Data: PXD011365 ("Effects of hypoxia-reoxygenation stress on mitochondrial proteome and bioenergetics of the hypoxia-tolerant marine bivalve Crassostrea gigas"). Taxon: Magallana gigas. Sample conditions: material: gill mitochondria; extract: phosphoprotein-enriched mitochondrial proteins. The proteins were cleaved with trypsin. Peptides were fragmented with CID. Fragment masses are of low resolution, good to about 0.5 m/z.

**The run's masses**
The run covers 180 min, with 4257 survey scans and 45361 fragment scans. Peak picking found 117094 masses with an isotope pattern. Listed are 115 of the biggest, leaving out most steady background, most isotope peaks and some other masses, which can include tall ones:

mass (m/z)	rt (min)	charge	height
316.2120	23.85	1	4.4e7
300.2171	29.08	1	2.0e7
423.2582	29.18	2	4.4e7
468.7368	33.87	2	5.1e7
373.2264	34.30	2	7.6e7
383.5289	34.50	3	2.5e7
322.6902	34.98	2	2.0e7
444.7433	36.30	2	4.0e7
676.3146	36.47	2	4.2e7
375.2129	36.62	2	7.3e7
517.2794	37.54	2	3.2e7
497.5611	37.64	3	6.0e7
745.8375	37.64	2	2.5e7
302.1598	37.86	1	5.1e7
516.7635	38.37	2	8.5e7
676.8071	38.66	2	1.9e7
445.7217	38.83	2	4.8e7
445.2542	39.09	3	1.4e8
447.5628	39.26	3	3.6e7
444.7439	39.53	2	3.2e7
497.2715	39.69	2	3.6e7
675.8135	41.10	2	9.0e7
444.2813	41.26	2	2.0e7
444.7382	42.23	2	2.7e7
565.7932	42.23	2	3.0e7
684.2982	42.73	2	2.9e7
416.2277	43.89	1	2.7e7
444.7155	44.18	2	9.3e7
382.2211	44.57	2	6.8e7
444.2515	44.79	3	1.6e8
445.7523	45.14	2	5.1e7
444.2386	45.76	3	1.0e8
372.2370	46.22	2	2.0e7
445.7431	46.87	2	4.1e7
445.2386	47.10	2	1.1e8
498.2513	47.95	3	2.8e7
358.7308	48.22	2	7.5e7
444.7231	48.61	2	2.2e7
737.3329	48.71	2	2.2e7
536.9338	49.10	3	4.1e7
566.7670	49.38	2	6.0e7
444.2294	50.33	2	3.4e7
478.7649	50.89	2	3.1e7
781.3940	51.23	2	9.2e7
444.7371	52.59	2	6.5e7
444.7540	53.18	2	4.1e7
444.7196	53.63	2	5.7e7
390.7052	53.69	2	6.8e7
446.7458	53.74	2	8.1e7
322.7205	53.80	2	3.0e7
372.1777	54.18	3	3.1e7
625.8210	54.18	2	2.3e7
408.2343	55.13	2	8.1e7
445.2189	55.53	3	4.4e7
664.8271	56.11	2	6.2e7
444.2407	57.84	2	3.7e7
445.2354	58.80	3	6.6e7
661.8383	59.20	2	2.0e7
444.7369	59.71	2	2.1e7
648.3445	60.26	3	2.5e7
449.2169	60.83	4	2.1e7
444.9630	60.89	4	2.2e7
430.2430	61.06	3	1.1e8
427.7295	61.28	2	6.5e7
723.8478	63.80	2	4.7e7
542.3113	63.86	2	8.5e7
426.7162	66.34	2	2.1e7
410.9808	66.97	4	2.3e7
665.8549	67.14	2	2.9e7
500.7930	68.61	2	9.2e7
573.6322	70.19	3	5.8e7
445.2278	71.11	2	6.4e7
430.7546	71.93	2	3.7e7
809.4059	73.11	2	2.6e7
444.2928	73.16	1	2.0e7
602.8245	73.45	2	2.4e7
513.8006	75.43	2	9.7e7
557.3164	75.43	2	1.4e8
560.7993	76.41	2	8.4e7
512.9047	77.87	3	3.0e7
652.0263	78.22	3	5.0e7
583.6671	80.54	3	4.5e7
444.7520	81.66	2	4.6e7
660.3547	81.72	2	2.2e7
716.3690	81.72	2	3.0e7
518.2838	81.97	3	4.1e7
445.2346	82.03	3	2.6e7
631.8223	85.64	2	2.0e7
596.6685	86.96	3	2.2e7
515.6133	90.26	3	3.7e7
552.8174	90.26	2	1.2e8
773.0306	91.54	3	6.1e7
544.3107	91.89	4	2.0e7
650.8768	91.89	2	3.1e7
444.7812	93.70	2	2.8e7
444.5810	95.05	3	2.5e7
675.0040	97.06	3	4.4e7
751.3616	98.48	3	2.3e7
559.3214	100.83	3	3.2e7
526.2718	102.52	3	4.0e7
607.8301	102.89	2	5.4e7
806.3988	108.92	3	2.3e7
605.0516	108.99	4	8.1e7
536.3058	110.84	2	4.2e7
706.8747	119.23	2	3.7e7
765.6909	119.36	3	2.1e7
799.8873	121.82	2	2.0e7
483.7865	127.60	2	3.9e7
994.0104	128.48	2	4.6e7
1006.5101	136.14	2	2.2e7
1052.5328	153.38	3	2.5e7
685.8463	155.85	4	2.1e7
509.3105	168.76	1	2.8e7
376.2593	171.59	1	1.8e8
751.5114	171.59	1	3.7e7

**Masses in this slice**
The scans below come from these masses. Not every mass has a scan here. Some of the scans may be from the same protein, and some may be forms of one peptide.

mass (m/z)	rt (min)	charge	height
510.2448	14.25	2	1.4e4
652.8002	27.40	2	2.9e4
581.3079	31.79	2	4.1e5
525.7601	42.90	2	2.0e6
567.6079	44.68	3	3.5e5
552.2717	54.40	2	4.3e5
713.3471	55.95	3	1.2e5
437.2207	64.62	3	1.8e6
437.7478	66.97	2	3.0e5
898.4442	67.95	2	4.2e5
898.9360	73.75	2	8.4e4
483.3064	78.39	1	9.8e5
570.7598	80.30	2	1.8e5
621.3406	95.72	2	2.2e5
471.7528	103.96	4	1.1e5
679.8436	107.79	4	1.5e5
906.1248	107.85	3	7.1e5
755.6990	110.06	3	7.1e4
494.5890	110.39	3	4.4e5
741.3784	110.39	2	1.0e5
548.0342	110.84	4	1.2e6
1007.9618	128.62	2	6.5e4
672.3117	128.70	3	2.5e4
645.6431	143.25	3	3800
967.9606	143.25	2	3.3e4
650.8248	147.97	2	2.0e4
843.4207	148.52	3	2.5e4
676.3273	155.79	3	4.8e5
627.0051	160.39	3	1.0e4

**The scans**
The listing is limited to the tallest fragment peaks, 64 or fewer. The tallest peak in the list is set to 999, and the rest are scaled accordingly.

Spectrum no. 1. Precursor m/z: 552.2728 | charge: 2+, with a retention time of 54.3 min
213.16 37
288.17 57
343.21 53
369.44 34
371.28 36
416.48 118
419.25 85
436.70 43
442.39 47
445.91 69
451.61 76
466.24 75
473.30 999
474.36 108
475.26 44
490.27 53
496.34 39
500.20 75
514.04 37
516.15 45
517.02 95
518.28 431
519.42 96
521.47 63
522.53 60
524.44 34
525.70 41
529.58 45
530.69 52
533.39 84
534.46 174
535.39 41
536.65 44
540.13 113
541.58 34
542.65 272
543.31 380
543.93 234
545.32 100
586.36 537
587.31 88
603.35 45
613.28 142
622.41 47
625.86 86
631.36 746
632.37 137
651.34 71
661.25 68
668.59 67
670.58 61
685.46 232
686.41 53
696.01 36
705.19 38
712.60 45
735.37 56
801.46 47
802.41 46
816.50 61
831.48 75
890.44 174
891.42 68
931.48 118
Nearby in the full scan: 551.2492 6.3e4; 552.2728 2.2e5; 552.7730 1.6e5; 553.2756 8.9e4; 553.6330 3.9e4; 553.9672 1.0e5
Call: ATDMVIPGN[+0.9840]GK, probability 90%
Source protein: Isocitrate dehydrogenase [NADP] (CGI_10012610, K1RZE2, Magallana gigas)
Marked peaks: {"b3": 288.17, "y7^2": 343.21, "b4": 419.25, "y9^2": 466.24, "y5": 473.30, "y5+i": 474.36, "a5": 490.27, "b5-H2O": 500.20, "y10^2": 517.02, "b5": 518.28, "b5+i": 519.42, "prec-H2O^2": 543.31, "y6": 586.36, "y6+i": 587.31, "a6": 603.35, "b6-H2O": 613.28, "b6": 631.36, "b6+i": 632.37, "y7": 685.46, "y7+i": 686.41, "y8": 816.50, "y9": 931.48}

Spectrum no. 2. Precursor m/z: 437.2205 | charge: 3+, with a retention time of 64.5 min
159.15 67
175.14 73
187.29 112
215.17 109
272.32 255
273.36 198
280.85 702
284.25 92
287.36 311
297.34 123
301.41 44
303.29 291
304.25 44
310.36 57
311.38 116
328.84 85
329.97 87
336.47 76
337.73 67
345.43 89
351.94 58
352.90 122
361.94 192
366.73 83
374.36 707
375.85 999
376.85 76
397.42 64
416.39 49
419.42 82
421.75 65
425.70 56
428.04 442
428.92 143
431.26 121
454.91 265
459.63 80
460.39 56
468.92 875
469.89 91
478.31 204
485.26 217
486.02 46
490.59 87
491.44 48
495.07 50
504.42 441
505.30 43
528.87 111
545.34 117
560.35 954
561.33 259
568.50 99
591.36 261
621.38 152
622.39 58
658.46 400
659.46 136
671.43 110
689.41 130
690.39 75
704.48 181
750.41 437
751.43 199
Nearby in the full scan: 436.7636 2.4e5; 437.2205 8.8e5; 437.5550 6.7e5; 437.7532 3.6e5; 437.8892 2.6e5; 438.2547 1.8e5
Call: ALHAPMEWAQR, probability 99%
Source protein: CS domain-containing protein (A0A8W8ME18, Magallana gigas)
Marked peaks: {"immonium W": 159.15, "y1": 175.14, "y4^2": 280.85, "y2": 303.29, "b6^2": 311.38, "y5^2": 345.43, "b7-H2O^2": 366.73, "y3": 374.36, "b7^2": 375.85, "b8^2": 468.92, "b9^2": 504.42, "y4": 560.35, "y4+i": 561.33, "b10^2": 568.50, "b6": 621.38, "b6+i": 622.39, "y5-H2O": 671.43, "y5": 689.41, "y5+i": 690.39, "b7": 750.41, "b7+i": 751.43}

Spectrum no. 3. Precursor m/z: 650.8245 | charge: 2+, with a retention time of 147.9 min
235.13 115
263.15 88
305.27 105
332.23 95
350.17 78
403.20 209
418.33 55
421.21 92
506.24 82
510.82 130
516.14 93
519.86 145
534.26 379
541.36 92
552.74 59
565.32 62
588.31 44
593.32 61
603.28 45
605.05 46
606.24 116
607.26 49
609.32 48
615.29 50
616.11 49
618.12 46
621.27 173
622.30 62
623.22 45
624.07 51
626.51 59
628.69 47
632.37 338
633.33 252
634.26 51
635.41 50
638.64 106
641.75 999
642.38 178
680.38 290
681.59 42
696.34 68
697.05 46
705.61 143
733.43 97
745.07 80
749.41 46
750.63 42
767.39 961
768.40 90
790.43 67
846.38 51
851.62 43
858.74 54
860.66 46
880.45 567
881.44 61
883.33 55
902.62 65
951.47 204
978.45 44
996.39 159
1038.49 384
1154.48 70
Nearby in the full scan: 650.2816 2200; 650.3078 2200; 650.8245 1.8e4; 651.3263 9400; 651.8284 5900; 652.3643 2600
Call: DFSALSDFLGTK, probability 99%
Source protein: Failed axon connections-like protein (A0A8W8NC30, Magallana gigas)
Marked peaks: {"a2": 235.13, "b2": 263.15, "y3": 305.27, "b3": 350.17, "b4-H2O": 403.20, "y4": 418.33, "b4": 421.21, "a5": 506.24, "y10-H2O^2": 510.82, "b5-H2O": 516.14, "y10^2": 519.86, "b5": 534.26, "y5": 565.32, "b6-H2O": 603.28, "b6": 621.27, "b6+i": 622.30, "prec-H2O^2": 641.75, "y6": 680.38, "y7-H2O": 749.41, "y7": 767.39, "y7+i": 768.40, "y8": 880.45, "y8+i": 881.44, "b8": 883.33, "y9": 951.47, "b9-H2O": 978.45, "b9": 996.39, "y10": 1038.49, "b11": 1154.48}

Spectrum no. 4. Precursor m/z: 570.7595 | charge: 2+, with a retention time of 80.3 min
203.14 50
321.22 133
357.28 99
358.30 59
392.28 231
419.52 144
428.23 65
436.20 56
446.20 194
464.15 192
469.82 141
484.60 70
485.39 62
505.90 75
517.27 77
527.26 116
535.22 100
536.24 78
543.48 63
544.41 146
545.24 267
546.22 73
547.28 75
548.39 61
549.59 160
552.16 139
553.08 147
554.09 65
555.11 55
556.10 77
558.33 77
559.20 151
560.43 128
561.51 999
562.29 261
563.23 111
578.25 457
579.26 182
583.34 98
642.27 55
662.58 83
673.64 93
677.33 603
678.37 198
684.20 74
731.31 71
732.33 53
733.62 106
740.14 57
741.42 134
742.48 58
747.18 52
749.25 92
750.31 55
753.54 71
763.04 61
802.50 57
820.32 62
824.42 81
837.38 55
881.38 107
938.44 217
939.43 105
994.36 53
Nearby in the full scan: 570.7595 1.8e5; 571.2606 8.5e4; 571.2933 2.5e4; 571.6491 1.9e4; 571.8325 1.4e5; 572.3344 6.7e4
Call: SDGGFVWAC[+71.0371]K, probability 90%
Source protein: Isocitrate dehydrogenase [NADP] (CGI_10012610, K1RZE2, Magallana gigas)
Marked peaks: {"b2": 203.14, "y2": 321.22, "y3": 392.28, "a5": 436.20, "b5-H2O": 446.20, "b5": 464.15, "y8^2": 469.82, "y9^2": 527.26, "a6": 535.22, "b6-H2O": 545.24, "b6-H2O+i": 546.22, "prec-H2O^2": 561.51, "b6": 563.23, "y4": 578.25, "y4+i": 579.26, "y5": 677.33, "y5+i": 678.37, "b7-H2O": 731.31, "b7": 749.25, "b7+i": 750.31, "b8": 820.32, "y6": 824.42, "y7": 881.38, "y8": 938.44, "y8+i": 939.43, "b9": 994.36}

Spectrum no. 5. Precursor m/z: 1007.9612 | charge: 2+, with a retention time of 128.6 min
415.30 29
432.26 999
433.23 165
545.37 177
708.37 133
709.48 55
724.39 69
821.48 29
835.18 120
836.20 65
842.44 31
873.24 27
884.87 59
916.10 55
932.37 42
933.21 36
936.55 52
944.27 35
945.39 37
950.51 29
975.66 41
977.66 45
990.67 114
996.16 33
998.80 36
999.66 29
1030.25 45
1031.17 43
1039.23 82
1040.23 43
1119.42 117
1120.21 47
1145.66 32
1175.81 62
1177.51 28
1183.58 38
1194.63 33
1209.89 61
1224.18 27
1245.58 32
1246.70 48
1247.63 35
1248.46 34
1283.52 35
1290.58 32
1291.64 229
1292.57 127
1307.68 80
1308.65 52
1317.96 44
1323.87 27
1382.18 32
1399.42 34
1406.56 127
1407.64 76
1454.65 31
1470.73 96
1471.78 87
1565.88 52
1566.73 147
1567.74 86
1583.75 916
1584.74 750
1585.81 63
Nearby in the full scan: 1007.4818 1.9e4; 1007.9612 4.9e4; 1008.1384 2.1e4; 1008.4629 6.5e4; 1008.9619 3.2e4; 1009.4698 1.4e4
Call: ALFNYDPEEDIYIPC[+57.0215]R, probability 99%
Source protein: MAGUK p55 subfamily member 5 (CGI_10026838, K1RKA3, Magallana gigas)
Marked peaks: {"y3-NH3": 415.30, "y3": 432.26, "y3+i": 433.23, "y4": 545.37, "y5": 708.37, "y5+i": 709.48, "b6": 724.39, "y13^2": 842.44, "y14^2": 916.10, "b8-H2O": 932.37, "y7": 936.55, "b8": 950.51, "b11-NH3": 1290.58, "y10": 1291.64, "y10+i": 1292.57, "b11": 1307.68, "b11+i": 1308.65, "y11": 1406.56, "y11+i": 1407.64, "b12": 1470.73, "b12+i": 1471.78, "b13-H2O": 1565.88, "b13-NH3": 1566.73, "b13-NH3+i": 1567.74, "b13": 1583.75, "b13+i": 1584.74}

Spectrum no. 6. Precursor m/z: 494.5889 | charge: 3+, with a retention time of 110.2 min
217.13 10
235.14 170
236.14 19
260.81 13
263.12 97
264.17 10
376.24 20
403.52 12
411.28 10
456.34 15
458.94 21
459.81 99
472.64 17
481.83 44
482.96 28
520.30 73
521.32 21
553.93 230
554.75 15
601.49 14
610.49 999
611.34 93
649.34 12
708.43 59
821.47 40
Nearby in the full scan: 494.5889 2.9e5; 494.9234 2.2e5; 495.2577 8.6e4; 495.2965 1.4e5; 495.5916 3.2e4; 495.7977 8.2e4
Call: DFLDDKVEPYLK, probability 90%
Source protein: Protein disulfide-isomerase (A0A8W8I1E8, Magallana gigas)
Marked peaks: {"a2": 235.14, "b2": 263.12, "b3": 376.24, "b8^2": 481.83, "y4": 520.30, "y9^2": 553.93, "y10^2": 610.49}

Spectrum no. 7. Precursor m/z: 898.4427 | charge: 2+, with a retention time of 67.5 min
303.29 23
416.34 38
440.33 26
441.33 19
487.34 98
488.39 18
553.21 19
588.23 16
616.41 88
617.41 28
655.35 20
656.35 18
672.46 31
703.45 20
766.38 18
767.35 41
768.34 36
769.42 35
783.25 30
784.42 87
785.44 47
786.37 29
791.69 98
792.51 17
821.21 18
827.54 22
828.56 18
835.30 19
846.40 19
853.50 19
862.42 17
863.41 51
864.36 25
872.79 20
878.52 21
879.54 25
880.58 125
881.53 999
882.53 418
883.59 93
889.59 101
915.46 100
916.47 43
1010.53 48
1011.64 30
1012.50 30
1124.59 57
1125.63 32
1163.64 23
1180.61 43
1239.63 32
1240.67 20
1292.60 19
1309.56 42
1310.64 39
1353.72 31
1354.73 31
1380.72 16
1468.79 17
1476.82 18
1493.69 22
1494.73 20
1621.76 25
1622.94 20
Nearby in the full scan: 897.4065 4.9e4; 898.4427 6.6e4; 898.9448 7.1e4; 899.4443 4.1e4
Call: ITIDNDNEPPAEAIQR, probability 99%
Source protein: non-specific serine/threonine protein kinase (A0A8W8LQI9, Magallana gigas)
Marked peaks: {"y2": 303.29, "y3": 416.34, "y4": 487.34, "y4+i": 488.39, "y5": 616.41, "y5+i": 617.41, "b6-NH3": 655.35, "b6": 672.46, "y7-NH3": 767.35, "y7": 784.42, "y7+i": 785.44, "b7": 786.37, "y14^2": 791.69, "y8": 881.53, "y8+i": 882.53, "prec-H2O^2": 889.59, "b8": 915.46, "b8+i": 916.47, "y9": 1010.53, "y9+i": 1011.64, "b9": 1012.50, "y10": 1124.59, "y10+i": 1125.63, "b11-NH3": 1163.64, "b11": 1180.61, "y11": 1239.63, "y11+i": 1240.67, "b12-NH3": 1292.60, "b12": 1309.56, "b12+i": 1310.64, "y12": 1353.72, "y12+i": 1354.73, "b13": 1380.72, "b14": 1493.69, "b14+i": 1494.73, "b15": 1621.76, "b15+i": 1622.94}

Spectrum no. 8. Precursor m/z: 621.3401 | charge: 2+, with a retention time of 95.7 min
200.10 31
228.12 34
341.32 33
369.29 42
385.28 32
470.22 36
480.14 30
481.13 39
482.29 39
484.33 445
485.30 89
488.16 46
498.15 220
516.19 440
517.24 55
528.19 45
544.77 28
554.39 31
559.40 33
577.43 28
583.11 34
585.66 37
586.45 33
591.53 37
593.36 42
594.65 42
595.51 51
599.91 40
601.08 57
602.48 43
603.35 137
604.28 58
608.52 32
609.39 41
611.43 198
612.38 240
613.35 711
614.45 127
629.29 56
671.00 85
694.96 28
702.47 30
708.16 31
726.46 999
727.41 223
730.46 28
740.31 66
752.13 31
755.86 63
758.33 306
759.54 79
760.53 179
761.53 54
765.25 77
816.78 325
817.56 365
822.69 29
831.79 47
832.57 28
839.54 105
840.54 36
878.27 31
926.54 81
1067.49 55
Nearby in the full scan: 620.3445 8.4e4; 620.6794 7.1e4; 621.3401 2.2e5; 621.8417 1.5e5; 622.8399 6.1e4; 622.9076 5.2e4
Call: ADESLIEPLVR, probability 95%
Source protein: Uncharacterized protein (A0A8W8HN48, Magallana gigas)
Marked peaks: {"y3-H2O": 369.29, "y4": 484.33, "y4+i": 485.30, "b5-H2O": 498.15, "b5": 516.19, "b5+i": 517.24, "b6-H2O": 611.43, "prec-H2O^2": 612.38, "y5": 613.35, "y5+i": 614.45, "b6": 629.29, "y6": 726.46, "y6+i": 727.41, "b7-H2O": 740.31, "b7": 758.33, "y7": 839.54, "y7+i": 840.54, "y8": 926.54, "b10": 1067.49}

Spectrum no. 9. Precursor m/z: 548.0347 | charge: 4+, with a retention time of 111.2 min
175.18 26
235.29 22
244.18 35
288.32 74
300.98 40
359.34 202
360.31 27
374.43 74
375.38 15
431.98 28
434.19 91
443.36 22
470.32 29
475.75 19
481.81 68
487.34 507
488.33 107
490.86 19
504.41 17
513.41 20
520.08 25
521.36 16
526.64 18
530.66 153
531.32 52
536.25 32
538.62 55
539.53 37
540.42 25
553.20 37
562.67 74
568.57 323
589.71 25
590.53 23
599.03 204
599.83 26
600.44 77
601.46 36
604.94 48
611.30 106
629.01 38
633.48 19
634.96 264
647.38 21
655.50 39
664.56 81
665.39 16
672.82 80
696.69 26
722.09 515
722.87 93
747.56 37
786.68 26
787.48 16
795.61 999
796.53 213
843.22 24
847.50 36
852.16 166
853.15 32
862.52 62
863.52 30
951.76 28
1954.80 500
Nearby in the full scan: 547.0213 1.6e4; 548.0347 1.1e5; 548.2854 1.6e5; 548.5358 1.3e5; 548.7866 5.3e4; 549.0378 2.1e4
Call: NVKPEHYLNTMDFLQAIR, probability 99%
Source protein: Isocitrate dehydrogenase [NADP] (CGI_10012610, K1RZE2, Magallana gigas)
Marked peaks: {"y1": 175.18, "y4^2": 244.18, "y2": 288.32, "y5^2": 300.98, "y3": 359.34, "y3+i": 360.31, "y6^2": 374.43, "y7^2": 431.98, "y4-NH3": 470.32, "y4": 487.34, "y4+i": 488.33, "b13^3": 530.66, "b14^3 or b5": 568.57, "b10^2": 599.03, "y5": 600.44, "y5+i": 601.46, "y10^2": 604.94, "b15^3 or y15-NH3^3": 611.30, "b16^3": 634.96, "b11-H2O^2": 655.50, "b11^2": 664.56, "b17^3": 672.82, "b12^2": 722.09, "y6": 747.56, "b13-H2O^2": 786.68, "b13^2": 795.61, "b14-H2O^2": 843.22, "b14^2": 852.16, "y7": 862.52, "y7+i": 863.52, "b16^2": 951.76}

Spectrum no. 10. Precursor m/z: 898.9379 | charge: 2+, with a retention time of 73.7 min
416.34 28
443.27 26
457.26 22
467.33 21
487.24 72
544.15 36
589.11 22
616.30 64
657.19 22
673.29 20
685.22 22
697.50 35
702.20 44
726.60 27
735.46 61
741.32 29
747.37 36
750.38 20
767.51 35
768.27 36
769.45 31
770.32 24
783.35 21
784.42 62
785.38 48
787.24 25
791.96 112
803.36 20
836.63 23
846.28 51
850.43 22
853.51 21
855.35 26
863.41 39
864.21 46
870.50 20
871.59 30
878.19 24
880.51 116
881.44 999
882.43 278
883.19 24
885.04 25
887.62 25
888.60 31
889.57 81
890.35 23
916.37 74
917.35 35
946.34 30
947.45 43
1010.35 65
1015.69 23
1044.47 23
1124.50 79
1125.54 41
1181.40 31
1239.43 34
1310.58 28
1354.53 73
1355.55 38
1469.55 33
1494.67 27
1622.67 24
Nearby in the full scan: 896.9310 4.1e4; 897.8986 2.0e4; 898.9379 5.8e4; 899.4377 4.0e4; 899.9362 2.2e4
Against scan 7, the neutral mass is about 0.99 Da heavier. The peaks in common include scan 7's y3, y4, y5, y7, y8, y10 and y14^2.
Call: ITIDN[+0.9840]DNEPPAEAIQR, probability 95%
Source protein: non-specific serine/threonine protein kinase (A0A8W8LQI9, Magallana gigas)
Marked peaks: {"y3": 416.34, "b4": 443.27, "y4": 487.24, "y5": 616.30, "b6": 673.29, "y7": 784.42, "b7": 787.24, "y14^2": 791.96, "y8-H2O": 863.41, "y8": 881.44, "y8+i": 882.43, "prec-H2O^2": 889.57, "b8": 916.37, "b8+i": 917.35, "y10": 1124.50, "y10+i": 1125.54, "b11": 1181.40, "b12": 1310.58, "y12": 1354.53, "y12+i": 1355.55, "y13": 1469.55, "b14": 1494.67, "b15": 1622.67}

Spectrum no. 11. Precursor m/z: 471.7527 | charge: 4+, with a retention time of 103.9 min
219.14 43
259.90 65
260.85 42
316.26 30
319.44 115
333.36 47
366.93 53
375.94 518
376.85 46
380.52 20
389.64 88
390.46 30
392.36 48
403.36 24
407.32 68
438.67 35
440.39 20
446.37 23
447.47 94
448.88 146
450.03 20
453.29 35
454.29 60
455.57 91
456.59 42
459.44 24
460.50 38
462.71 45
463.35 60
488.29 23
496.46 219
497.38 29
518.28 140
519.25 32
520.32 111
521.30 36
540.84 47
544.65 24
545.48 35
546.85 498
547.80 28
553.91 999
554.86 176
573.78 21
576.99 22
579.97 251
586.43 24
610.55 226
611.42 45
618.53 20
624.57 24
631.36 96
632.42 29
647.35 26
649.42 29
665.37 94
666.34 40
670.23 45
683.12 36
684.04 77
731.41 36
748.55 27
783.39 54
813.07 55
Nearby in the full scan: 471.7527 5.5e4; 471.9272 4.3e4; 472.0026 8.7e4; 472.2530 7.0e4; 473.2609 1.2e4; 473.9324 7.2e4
Against scan 6, the neutral mass is about 402.24 Da heavier. The peaks in common include that scan's y4, y9^2 and y10^2. Moved by the same mass: that scan's b2 to 665.37 (b5 here).
Call: FVRDFLDDKVEPYLK, probability 99%
Source protein: Protein disulfide-isomerase (A0A8W8I1E8, Magallana gigas)
Marked peaks: {"a2": 219.14, "b6^2": 389.64, "b3": 403.36, "b7^2": 447.47, "b11^3": 455.57, "y8^2": 496.46, "b4": 518.28, "b4+i": 519.25, "y4": 520.32, "y4+i": 521.30, "y13^3": 546.85, "y9^2": 553.91, "y14^3 or b14^3": 579.97, "y10^2": 610.55, "y5-H2O": 631.36, "y5": 649.42, "b5": 665.37, "b5+i": 666.34, "y6": 748.55}

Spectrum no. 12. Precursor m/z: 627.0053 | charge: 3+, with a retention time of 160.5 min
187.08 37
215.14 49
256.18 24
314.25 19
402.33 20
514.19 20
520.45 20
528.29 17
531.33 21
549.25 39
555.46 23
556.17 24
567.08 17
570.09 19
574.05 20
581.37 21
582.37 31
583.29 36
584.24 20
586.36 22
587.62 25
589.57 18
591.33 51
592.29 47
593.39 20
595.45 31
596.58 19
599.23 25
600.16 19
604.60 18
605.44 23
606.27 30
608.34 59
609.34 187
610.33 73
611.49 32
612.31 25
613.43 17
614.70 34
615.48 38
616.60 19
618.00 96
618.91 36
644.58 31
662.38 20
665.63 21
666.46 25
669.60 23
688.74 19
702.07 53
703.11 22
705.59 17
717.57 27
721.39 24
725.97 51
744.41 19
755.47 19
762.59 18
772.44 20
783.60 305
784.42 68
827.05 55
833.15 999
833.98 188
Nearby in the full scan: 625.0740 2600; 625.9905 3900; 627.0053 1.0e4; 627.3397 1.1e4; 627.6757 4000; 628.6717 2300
Call: TLVYDILHDFLFPASK, probability 99%
Source protein: ubiquitinyl hydrolase 1 (A0A8W8JNB6, Magallana gigas)
Marked peaks: {"b2": 215.14, "y5": 549.25, "b10^2": 609.34, "y6": 662.38, "y12^2": 702.07, "y13^2": 783.60, "y14^2": 833.15}

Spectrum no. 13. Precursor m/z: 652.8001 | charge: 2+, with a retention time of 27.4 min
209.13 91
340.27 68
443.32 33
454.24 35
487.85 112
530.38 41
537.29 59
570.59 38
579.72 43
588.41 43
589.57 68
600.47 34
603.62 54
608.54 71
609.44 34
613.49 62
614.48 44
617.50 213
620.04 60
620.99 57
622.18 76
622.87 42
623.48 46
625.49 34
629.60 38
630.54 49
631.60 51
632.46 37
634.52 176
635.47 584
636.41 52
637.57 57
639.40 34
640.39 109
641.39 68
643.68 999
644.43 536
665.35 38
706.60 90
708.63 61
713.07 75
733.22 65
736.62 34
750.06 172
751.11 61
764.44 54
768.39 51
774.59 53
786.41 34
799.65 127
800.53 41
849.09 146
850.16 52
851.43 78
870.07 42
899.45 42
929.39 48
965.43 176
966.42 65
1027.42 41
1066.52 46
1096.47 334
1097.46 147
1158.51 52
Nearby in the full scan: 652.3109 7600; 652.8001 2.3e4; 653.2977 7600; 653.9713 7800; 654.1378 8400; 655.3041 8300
Call: AHMNSVQMQMK, probability 99%
Source protein: Charged multivesicular body protein 3 (CGI_10003741, K1Q183, Magallana gigas)
Marked peaks: {"b2": 209.13, "b3": 340.27, "b4": 454.24, "y4": 537.29, "y10^2": 617.50, "b6": 640.39, "prec-H2O^2": 643.68, "y5": 665.35, "y6": 764.44, "b7": 768.39, "y7": 851.43, "b8": 899.45, "y8": 965.43, "y8+i": 966.42, "b9": 1027.42, "y9": 1096.47, "y9+i": 1097.46, "b10": 1158.51}

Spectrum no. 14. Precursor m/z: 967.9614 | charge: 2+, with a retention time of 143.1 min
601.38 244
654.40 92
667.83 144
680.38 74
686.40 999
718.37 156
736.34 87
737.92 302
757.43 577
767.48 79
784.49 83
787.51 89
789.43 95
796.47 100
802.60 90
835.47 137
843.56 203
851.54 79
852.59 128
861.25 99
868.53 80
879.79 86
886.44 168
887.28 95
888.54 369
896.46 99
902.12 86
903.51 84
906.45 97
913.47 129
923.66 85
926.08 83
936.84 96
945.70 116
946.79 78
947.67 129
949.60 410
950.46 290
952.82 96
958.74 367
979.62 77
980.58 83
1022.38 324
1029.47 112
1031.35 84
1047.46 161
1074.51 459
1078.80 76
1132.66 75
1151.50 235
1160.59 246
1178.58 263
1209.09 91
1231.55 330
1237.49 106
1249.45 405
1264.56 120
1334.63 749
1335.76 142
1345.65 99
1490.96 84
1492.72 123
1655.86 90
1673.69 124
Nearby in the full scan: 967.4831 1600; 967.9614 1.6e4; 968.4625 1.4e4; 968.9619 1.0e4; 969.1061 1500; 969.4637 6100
Call: [-17.0265]-QTMVGTPYWMAPEVVSR, probability 99%
Source protein: non-specific serine/threonine protein kinase (A0A8W8LQI9, Magallana gigas)
Marked peaks: {"b6": 601.38, "y11^2": 667.83, "b7-H2O": 680.38, "y6": 686.40, "y12^2": 718.37, "y13-H2O^2": 737.92, "y7": 757.43, "y14^2": 796.47, "b8": 861.25, "y8": 888.54, "prec-H2O^2": 958.74, "b9-H2O": 1029.47, "b9": 1047.46, "y9": 1074.51, "b10-H2O": 1160.59, "b10": 1178.58, "b11-H2O": 1231.55, "y10": 1237.49, "b11": 1249.45, "y11": 1334.63, "y11+i": 1335.76, "y13": 1492.72, "b15-H2O": 1655.86, "b15": 1673.69}

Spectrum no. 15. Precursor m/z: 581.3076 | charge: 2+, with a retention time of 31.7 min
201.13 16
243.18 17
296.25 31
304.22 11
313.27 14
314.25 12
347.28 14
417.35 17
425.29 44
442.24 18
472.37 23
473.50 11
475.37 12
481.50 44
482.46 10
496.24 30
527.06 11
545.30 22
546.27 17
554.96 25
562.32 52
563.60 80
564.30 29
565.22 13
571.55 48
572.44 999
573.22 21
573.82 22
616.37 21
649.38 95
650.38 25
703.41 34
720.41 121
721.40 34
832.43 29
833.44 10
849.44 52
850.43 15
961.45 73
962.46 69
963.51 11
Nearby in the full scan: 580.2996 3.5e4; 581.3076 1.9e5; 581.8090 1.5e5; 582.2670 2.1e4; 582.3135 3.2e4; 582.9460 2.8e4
Call: QALEASSQSLK, probability 99%
Source protein: Uncharacterized protein (A0A8W8HN48, Magallana gigas)
Marked peaks: {"b3-NH3": 296.25, "y3": 347.28, "b5-NH3": 496.24, "y5-NH3": 545.30, "y5": 562.32, "prec-H2O^2": 572.44, "y6": 649.38, "y6+i": 650.38, "y7-NH3": 703.41, "y7": 720.41, "y7+i": 721.40, "y8-NH3": 832.43, "y8-NH3+i": 833.44, "y8": 849.44, "y8+i": 850.43}

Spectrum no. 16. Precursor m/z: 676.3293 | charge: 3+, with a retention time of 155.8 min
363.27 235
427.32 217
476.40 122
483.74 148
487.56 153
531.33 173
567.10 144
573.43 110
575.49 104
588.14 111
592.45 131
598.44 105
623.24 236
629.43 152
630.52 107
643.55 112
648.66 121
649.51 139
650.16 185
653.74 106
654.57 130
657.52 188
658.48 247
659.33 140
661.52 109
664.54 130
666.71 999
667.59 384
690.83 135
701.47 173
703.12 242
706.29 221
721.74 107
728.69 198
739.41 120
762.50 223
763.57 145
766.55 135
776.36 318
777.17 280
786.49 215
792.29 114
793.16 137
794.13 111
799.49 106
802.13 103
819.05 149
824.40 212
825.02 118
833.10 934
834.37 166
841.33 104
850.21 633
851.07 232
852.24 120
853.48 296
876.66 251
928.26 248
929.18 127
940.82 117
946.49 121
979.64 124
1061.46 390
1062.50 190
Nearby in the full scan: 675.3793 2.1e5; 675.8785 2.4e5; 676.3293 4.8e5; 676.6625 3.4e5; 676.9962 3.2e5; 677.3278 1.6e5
Call: HQNIVNFLDC[+57.0215]YFLSEK, probability 99%
Source protein: non-specific serine/threonine protein kinase (A0A8W8LQI9, Magallana gigas)
Marked peaks: {"y3": 363.27, "b7^2": 427.32, "y4": 476.40, "b8^2": 483.74, "y8^2": 531.33, "y9^2": 588.14, "b5": 592.45, "y5": 623.24, "y10^2": 661.52, "b11^2": 703.12, "b6": 706.29, "b12^2": 776.36, "y6": 786.49, "b13^2": 833.10, "b7": 853.48, "b14^2": 876.66, "y7": 946.49, "y8": 1061.46, "y8+i": 1062.50}

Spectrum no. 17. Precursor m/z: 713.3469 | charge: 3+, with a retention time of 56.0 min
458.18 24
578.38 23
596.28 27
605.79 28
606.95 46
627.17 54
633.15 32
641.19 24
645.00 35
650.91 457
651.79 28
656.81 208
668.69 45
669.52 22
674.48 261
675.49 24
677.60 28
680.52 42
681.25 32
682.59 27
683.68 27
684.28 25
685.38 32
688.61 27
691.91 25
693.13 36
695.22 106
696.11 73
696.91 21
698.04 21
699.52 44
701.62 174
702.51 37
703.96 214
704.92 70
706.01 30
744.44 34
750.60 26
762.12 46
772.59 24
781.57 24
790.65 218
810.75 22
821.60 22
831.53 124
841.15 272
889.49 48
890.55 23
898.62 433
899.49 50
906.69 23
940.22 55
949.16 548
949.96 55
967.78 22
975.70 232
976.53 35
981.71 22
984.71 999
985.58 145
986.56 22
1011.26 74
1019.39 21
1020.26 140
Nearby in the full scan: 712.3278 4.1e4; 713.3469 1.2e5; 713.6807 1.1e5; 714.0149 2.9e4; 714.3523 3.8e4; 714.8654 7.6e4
Call: VAATDTGC[+71.0371]VDVESGSESALKK, probability 55%
Source protein: Cathepsin L (A0A8W8J5G8, Magallana gigas), if the peptide is right
Marked peaks: {"y19^3": 656.81, "y15^2": 790.65, "b17-H2O^2": 831.53, "y16^2": 841.15, "y17^2": 898.62, "y9": 906.69, "y18^2": 949.16, "y19-H2O^2": 975.70, "y19^2": 984.71, "y20^2": 1020.26}

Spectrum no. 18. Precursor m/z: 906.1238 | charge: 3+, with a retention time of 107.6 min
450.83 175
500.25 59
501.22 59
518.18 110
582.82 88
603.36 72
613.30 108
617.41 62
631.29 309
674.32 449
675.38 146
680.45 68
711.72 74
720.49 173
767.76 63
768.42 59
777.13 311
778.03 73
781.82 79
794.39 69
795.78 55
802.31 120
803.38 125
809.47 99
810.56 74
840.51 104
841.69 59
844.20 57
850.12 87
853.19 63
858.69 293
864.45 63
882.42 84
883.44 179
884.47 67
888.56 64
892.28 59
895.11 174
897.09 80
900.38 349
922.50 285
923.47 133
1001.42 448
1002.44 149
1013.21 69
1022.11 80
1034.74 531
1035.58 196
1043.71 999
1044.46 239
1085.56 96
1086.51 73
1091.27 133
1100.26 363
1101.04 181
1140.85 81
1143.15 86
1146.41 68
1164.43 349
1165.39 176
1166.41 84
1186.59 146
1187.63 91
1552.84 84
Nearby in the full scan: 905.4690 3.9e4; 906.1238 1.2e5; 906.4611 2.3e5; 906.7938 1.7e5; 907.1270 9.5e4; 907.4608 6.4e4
Call: ATDMVIPGNGKLELIYTPEGGQEQR, probability 90%
Source protein: Isocitrate dehydrogenase [NADP] (CGI_10012610, K1RZE2, Magallana gigas)
Marked peaks: {"y8^2": 450.83, "b5-H2O": 500.25, "b5": 518.18, "y10^2": 582.82, "a6": 603.36, "b6-H2O": 613.30, "y5": 617.41, "b6": 631.29, "y6": 674.32, "y6+i": 675.38, "b14^2": 720.49, "b15^2": 777.13, "y7": 803.38, "b16^2": 858.69, "b9-NH3 or y8-H2O": 882.42, "y8-NH3": 883.44, "y8-NH3+i": 884.47, "y8": 900.38, "y9": 1001.42, "y9+i": 1002.44, "b19-H2O^2": 1013.21, "b19^2": 1022.11, "y19-H2O^2": 1034.74, "y19^2": 1043.71, "y20-H2O^2": 1091.27, "y20^2": 1100.26, "b22^2": 1143.15, "y10-H2O": 1146.41, "y10": 1164.43, "y10+i": 1165.39, "b15": 1552.84}

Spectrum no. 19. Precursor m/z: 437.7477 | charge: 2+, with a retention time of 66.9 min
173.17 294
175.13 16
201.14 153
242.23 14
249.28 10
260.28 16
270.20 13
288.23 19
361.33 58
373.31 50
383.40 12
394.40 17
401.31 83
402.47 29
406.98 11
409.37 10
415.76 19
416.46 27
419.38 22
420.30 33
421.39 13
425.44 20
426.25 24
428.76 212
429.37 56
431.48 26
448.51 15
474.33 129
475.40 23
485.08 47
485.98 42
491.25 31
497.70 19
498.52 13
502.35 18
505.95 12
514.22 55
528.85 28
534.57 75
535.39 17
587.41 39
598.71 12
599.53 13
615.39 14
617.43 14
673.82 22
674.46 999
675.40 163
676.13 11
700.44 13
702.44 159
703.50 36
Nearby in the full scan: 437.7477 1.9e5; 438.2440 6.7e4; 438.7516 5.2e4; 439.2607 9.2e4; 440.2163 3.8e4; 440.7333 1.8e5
Call: SIGDIELK, probability 99%
Source protein: Protein phosphatase 1K, mitochondrial (CGI_10017274, K1RLB5, Magallana gigas)
Marked peaks: {"a2": 173.17, "b2": 201.14, "b4": 373.31, "prec-H2O^2": 428.76, "a6": 587.41, "y6": 674.46, "y6+i": 675.40}

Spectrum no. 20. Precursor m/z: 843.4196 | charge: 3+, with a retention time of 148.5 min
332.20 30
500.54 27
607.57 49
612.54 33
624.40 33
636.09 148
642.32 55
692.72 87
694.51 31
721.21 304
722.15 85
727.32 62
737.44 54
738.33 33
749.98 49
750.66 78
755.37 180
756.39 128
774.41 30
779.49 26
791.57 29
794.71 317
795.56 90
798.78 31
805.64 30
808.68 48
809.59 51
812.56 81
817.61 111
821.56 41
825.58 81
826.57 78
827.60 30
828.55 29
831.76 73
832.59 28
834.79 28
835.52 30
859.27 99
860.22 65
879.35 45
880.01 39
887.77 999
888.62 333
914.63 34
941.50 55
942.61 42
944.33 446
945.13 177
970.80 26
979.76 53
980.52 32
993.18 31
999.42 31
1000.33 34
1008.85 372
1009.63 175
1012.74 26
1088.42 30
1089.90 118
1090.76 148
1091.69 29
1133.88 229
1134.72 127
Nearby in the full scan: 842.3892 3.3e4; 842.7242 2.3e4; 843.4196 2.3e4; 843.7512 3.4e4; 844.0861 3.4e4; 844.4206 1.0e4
Call: DFSYELGEFGLGDVSGDKPVVAAR, probability 90%
Source protein: Protein disulfide-isomerase (A0A8W8I1E8, Magallana gigas)
Marked peaks: {"b3-H2O": 332.20, "y12^2": 607.57, "y6": 612.54, "y13^2": 636.09, "b5": 642.32, "y14^2": 692.72, "y15^2": 721.21, "b6": 755.37, "y16^2": 794.71, "b7": 812.56, "y17^2": 859.27, "y18^2": 887.77, "b8": 941.50, "b8+i": 942.61, "y19^2": 944.33, "y20^2": 1008.85, "b9": 1088.42, "y21^2": 1089.90, "y22^2": 1133.88}

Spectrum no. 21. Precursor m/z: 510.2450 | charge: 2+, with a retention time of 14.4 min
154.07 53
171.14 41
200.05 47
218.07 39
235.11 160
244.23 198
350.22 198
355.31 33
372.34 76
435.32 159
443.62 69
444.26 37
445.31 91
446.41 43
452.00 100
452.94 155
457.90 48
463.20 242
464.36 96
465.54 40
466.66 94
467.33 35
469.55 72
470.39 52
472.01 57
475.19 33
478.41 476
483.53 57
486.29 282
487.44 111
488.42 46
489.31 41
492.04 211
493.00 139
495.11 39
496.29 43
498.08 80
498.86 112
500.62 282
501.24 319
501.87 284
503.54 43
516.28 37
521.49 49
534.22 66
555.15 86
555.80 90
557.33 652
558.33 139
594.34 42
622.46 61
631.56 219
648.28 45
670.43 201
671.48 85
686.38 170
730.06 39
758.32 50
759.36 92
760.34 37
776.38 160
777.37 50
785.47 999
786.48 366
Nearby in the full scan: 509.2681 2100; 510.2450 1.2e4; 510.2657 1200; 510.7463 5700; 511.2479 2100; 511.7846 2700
Call: SM[+15.9949]DLANQPK, probability 99%
Source protein: non-specific serine/threonine protein kinase (A0A8W8LQI9, Magallana gigas)
Marked peaks: {"b2": 235.11, "y2": 244.23, "b3": 350.22, "y3-NH3": 355.31, "y3": 372.34, "b4-H2O": 445.31, "b4": 463.20, "b4+i": 464.36, "y4": 486.29, "y4+i": 487.44, "prec-H2O^2": 501.24, "b5-H2O": 516.28, "b5": 534.22, "y5": 557.33, "y5+i": 558.33, "b6": 648.28, "y6": 670.43, "y6+i": 671.48, "b7-H2O": 758.32, "b7-NH3": 759.36, "b7-NH3+i": 760.34, "b7": 776.38, "b7+i": 777.37, "y7": 785.47, "y7+i": 786.48}

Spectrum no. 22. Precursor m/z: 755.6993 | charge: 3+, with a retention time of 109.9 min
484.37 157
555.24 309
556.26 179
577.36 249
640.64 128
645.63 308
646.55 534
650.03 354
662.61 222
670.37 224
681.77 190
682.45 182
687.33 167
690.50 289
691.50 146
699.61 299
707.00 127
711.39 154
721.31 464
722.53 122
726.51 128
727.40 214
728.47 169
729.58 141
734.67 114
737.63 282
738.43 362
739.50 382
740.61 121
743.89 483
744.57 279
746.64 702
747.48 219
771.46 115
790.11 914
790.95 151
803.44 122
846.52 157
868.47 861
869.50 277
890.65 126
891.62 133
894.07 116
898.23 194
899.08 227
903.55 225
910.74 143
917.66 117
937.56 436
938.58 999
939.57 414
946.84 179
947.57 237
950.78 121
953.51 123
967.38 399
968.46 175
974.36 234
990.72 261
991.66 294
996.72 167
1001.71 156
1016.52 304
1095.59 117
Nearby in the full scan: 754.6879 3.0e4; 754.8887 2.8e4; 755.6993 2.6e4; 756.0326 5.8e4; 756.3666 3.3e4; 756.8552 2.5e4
Call: GSEVSNLTDAPNIVFNQNMSK, probability 99%
Source protein: Uncharacterized protein (A0A8W8HN48, Magallana gigas)
Marked peaks: {"y11^2": 646.55, "b13^2": 650.03, "y12^2": 681.77, "b7": 687.33, "b14^2": 699.61, "y6": 721.31, "y13^2": 739.50, "y14^2": 790.11, "y15^2": 846.52, "y7": 868.47, "y7+i": 869.50, "b17^2": 894.07, "y16^2 or b9": 903.55, "y8": 967.38, "y8+i": 968.46, "b10": 974.36, "y18^2": 996.72, "b19^2": 1016.52}

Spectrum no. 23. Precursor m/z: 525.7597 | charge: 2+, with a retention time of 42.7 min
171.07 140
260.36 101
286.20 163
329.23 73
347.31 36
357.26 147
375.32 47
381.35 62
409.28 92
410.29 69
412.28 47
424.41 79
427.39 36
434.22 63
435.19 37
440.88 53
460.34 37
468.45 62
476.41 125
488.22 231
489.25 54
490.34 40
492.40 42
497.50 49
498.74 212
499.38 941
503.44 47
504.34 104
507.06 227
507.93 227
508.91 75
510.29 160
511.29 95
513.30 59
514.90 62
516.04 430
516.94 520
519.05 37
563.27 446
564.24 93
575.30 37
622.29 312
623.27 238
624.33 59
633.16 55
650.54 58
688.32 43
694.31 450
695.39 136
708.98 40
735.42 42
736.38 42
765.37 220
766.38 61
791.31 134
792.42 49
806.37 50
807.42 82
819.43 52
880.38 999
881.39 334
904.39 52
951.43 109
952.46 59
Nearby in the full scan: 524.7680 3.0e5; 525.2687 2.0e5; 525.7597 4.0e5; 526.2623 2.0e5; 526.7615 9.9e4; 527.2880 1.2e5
Call: VADAMSTDLK, probability 99%
Source protein: Protein disulfide-isomerase (A0A8W8I1E8, Magallana gigas)
Marked peaks: {"b2": 171.07, "y2": 260.36, "b3": 286.20, "a4": 329.23, "b4": 357.26, "y3": 375.32, "y8^2": 440.88, "y4 or y9^2": 476.41, "b5": 488.22, "b5+i": 489.25, "prec-H2O^2": 516.94, "y5": 563.27, "y5+i": 564.24, "b6": 575.30, "y6": 694.31, "y6+i": 695.39, "y7": 765.37, "y7+i": 766.38, "b8": 791.31, "b8+i": 792.42, "y8": 880.38, "y8+i": 881.39, "b9": 904.39, "y9": 951.43, "y9+i": 952.46}

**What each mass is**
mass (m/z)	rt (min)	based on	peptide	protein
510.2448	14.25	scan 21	SM[+15.9949]DLANQPK	non-specific serine/threonine protein kinase (A0A8W8LQI9)
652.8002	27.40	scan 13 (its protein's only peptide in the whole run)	AHMNSVQMQMK	Charged multivesicular body protein 3 (K1Q183) (rests on one peptide)
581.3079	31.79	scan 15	QALEASSQSLK	Uncharacterized protein (A0A8W8HN48)
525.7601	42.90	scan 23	VADAMSTDLK	Protein disulfide-isomerase (A0A8W8I1E8)
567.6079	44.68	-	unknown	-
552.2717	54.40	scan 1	ATDMVIPGN[+0.9840]GK	Isocitrate dehydrogenase [NADP] (K1RZE2)
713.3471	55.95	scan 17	VAATDTGC[+71.0371]VDVESGSESALKK (uncertain)	Cathepsin L (A0A8W8J5G8), if the peptide is right
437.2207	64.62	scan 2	ALHAPMEWAQR	CS domain-containing protein (A0A8W8ME18)
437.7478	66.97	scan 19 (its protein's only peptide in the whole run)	SIGDIELK	Protein phosphatase 1K, mitochondrial (K1RLB5) (rests on one peptide)
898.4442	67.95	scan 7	ITIDNDNEPPAEAIQR	non-specific serine/threonine protein kinase (A0A8W8LQI9)
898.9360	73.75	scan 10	ITIDN[+0.9840]DNEPPAEAIQR	non-specific serine/threonine protein kinase (A0A8W8LQI9)
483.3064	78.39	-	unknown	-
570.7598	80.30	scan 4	SDGGFVWAC[+71.0371]K	Isocitrate dehydrogenase [NADP] (K1RZE2)
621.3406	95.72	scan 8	ADESLIEPLVR	Uncharacterized protein (A0A8W8HN48)
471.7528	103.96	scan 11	FVRDFLDDKVEPYLK	Protein disulfide-isomerase (A0A8W8I1E8)
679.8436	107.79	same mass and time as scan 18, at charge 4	ATDMVIPGNGKLELIYTPEGGQEQR	Isocitrate dehydrogenase [NADP] (K1RZE2)
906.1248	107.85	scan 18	ATDMVIPGNGKLELIYTPEGGQEQR	Isocitrate dehydrogenase [NADP] (K1RZE2)
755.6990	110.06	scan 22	GSEVSNLTDAPNIVFNQNMSK	Uncharacterized protein (A0A8W8HN48)
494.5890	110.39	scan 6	DFLDDKVEPYLK	Protein disulfide-isomerase (A0A8W8I1E8)
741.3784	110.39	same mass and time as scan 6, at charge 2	DFLDDKVEPYLK	Protein disulfide-isomerase (A0A8W8I1E8)
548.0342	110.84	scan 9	NVKPEHYLNTMDFLQAIR	Isocitrate dehydrogenase [NADP] (K1RZE2)
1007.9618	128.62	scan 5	ALFNYDPEEDIYIPC[+57.0215]R	MAGUK p55 subfamily member 5 (K1RKA3)
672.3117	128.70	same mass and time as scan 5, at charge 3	ALFNYDPEEDIYIPC[+57.0215]R	MAGUK p55 subfamily member 5 (K1RKA3)
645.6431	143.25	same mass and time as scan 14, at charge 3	[-17.0265]-QTMVGTPYWMAPEVVSR	non-specific serine/threonine protein kinase (A0A8W8LQI9)
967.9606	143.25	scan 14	[-17.0265]-QTMVGTPYWMAPEVVSR	non-specific serine/threonine protein kinase (A0A8W8LQI9)
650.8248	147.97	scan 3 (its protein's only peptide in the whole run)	DFSALSDFLGTK	Failed axon connections-like protein (A0A8W8NC30) (rests on one peptide)
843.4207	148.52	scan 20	DFSYELGEFGLGDVSGDKPVVAAR	Protein disulfide-isomerase (A0A8W8I1E8)
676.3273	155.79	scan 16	HQNIVNFLDC[+57.0215]YFLSEK	non-specific serine/threonine protein kinase (A0A8W8LQI9)
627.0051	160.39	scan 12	TLVYDILHDFLFPASK	ubiquitinyl hydrolase 1 (A0A8W8JNB6)

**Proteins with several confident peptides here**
- Scans 1, 4, 9 and 18: 4 peptides of Isocitrate dehydrogenase [NADP] (CGI_10012610, K1RZE2, Magallana gigas). These scans cover residues 178-202, 297-306 and 421-438 of its 444 residues.
- Scans 6, 11, 20 and 23: 4 peptides of Protein disulfide-isomerase (A0A8W8I1E8, Magallana gigas). These scans cover residues 166-175, 295-318 and 339-353 of its 492 residues.
- Scans 7, 10, 14, 16 and 21: 4 peptides of non-specific serine/threonine protein kinase (A0A8W8LQI9, Magallana gigas). These scans cover residues 232-247, 309-317, 333-348 and 433-449 of its 554 residues.
- Scans 8, 15 and 22: 3 peptides of Uncharacterized protein (A0A8W8HN48, Magallana gigas). These scans cover residues 542-562, 760-770 and 815-825 of its 1302 residues.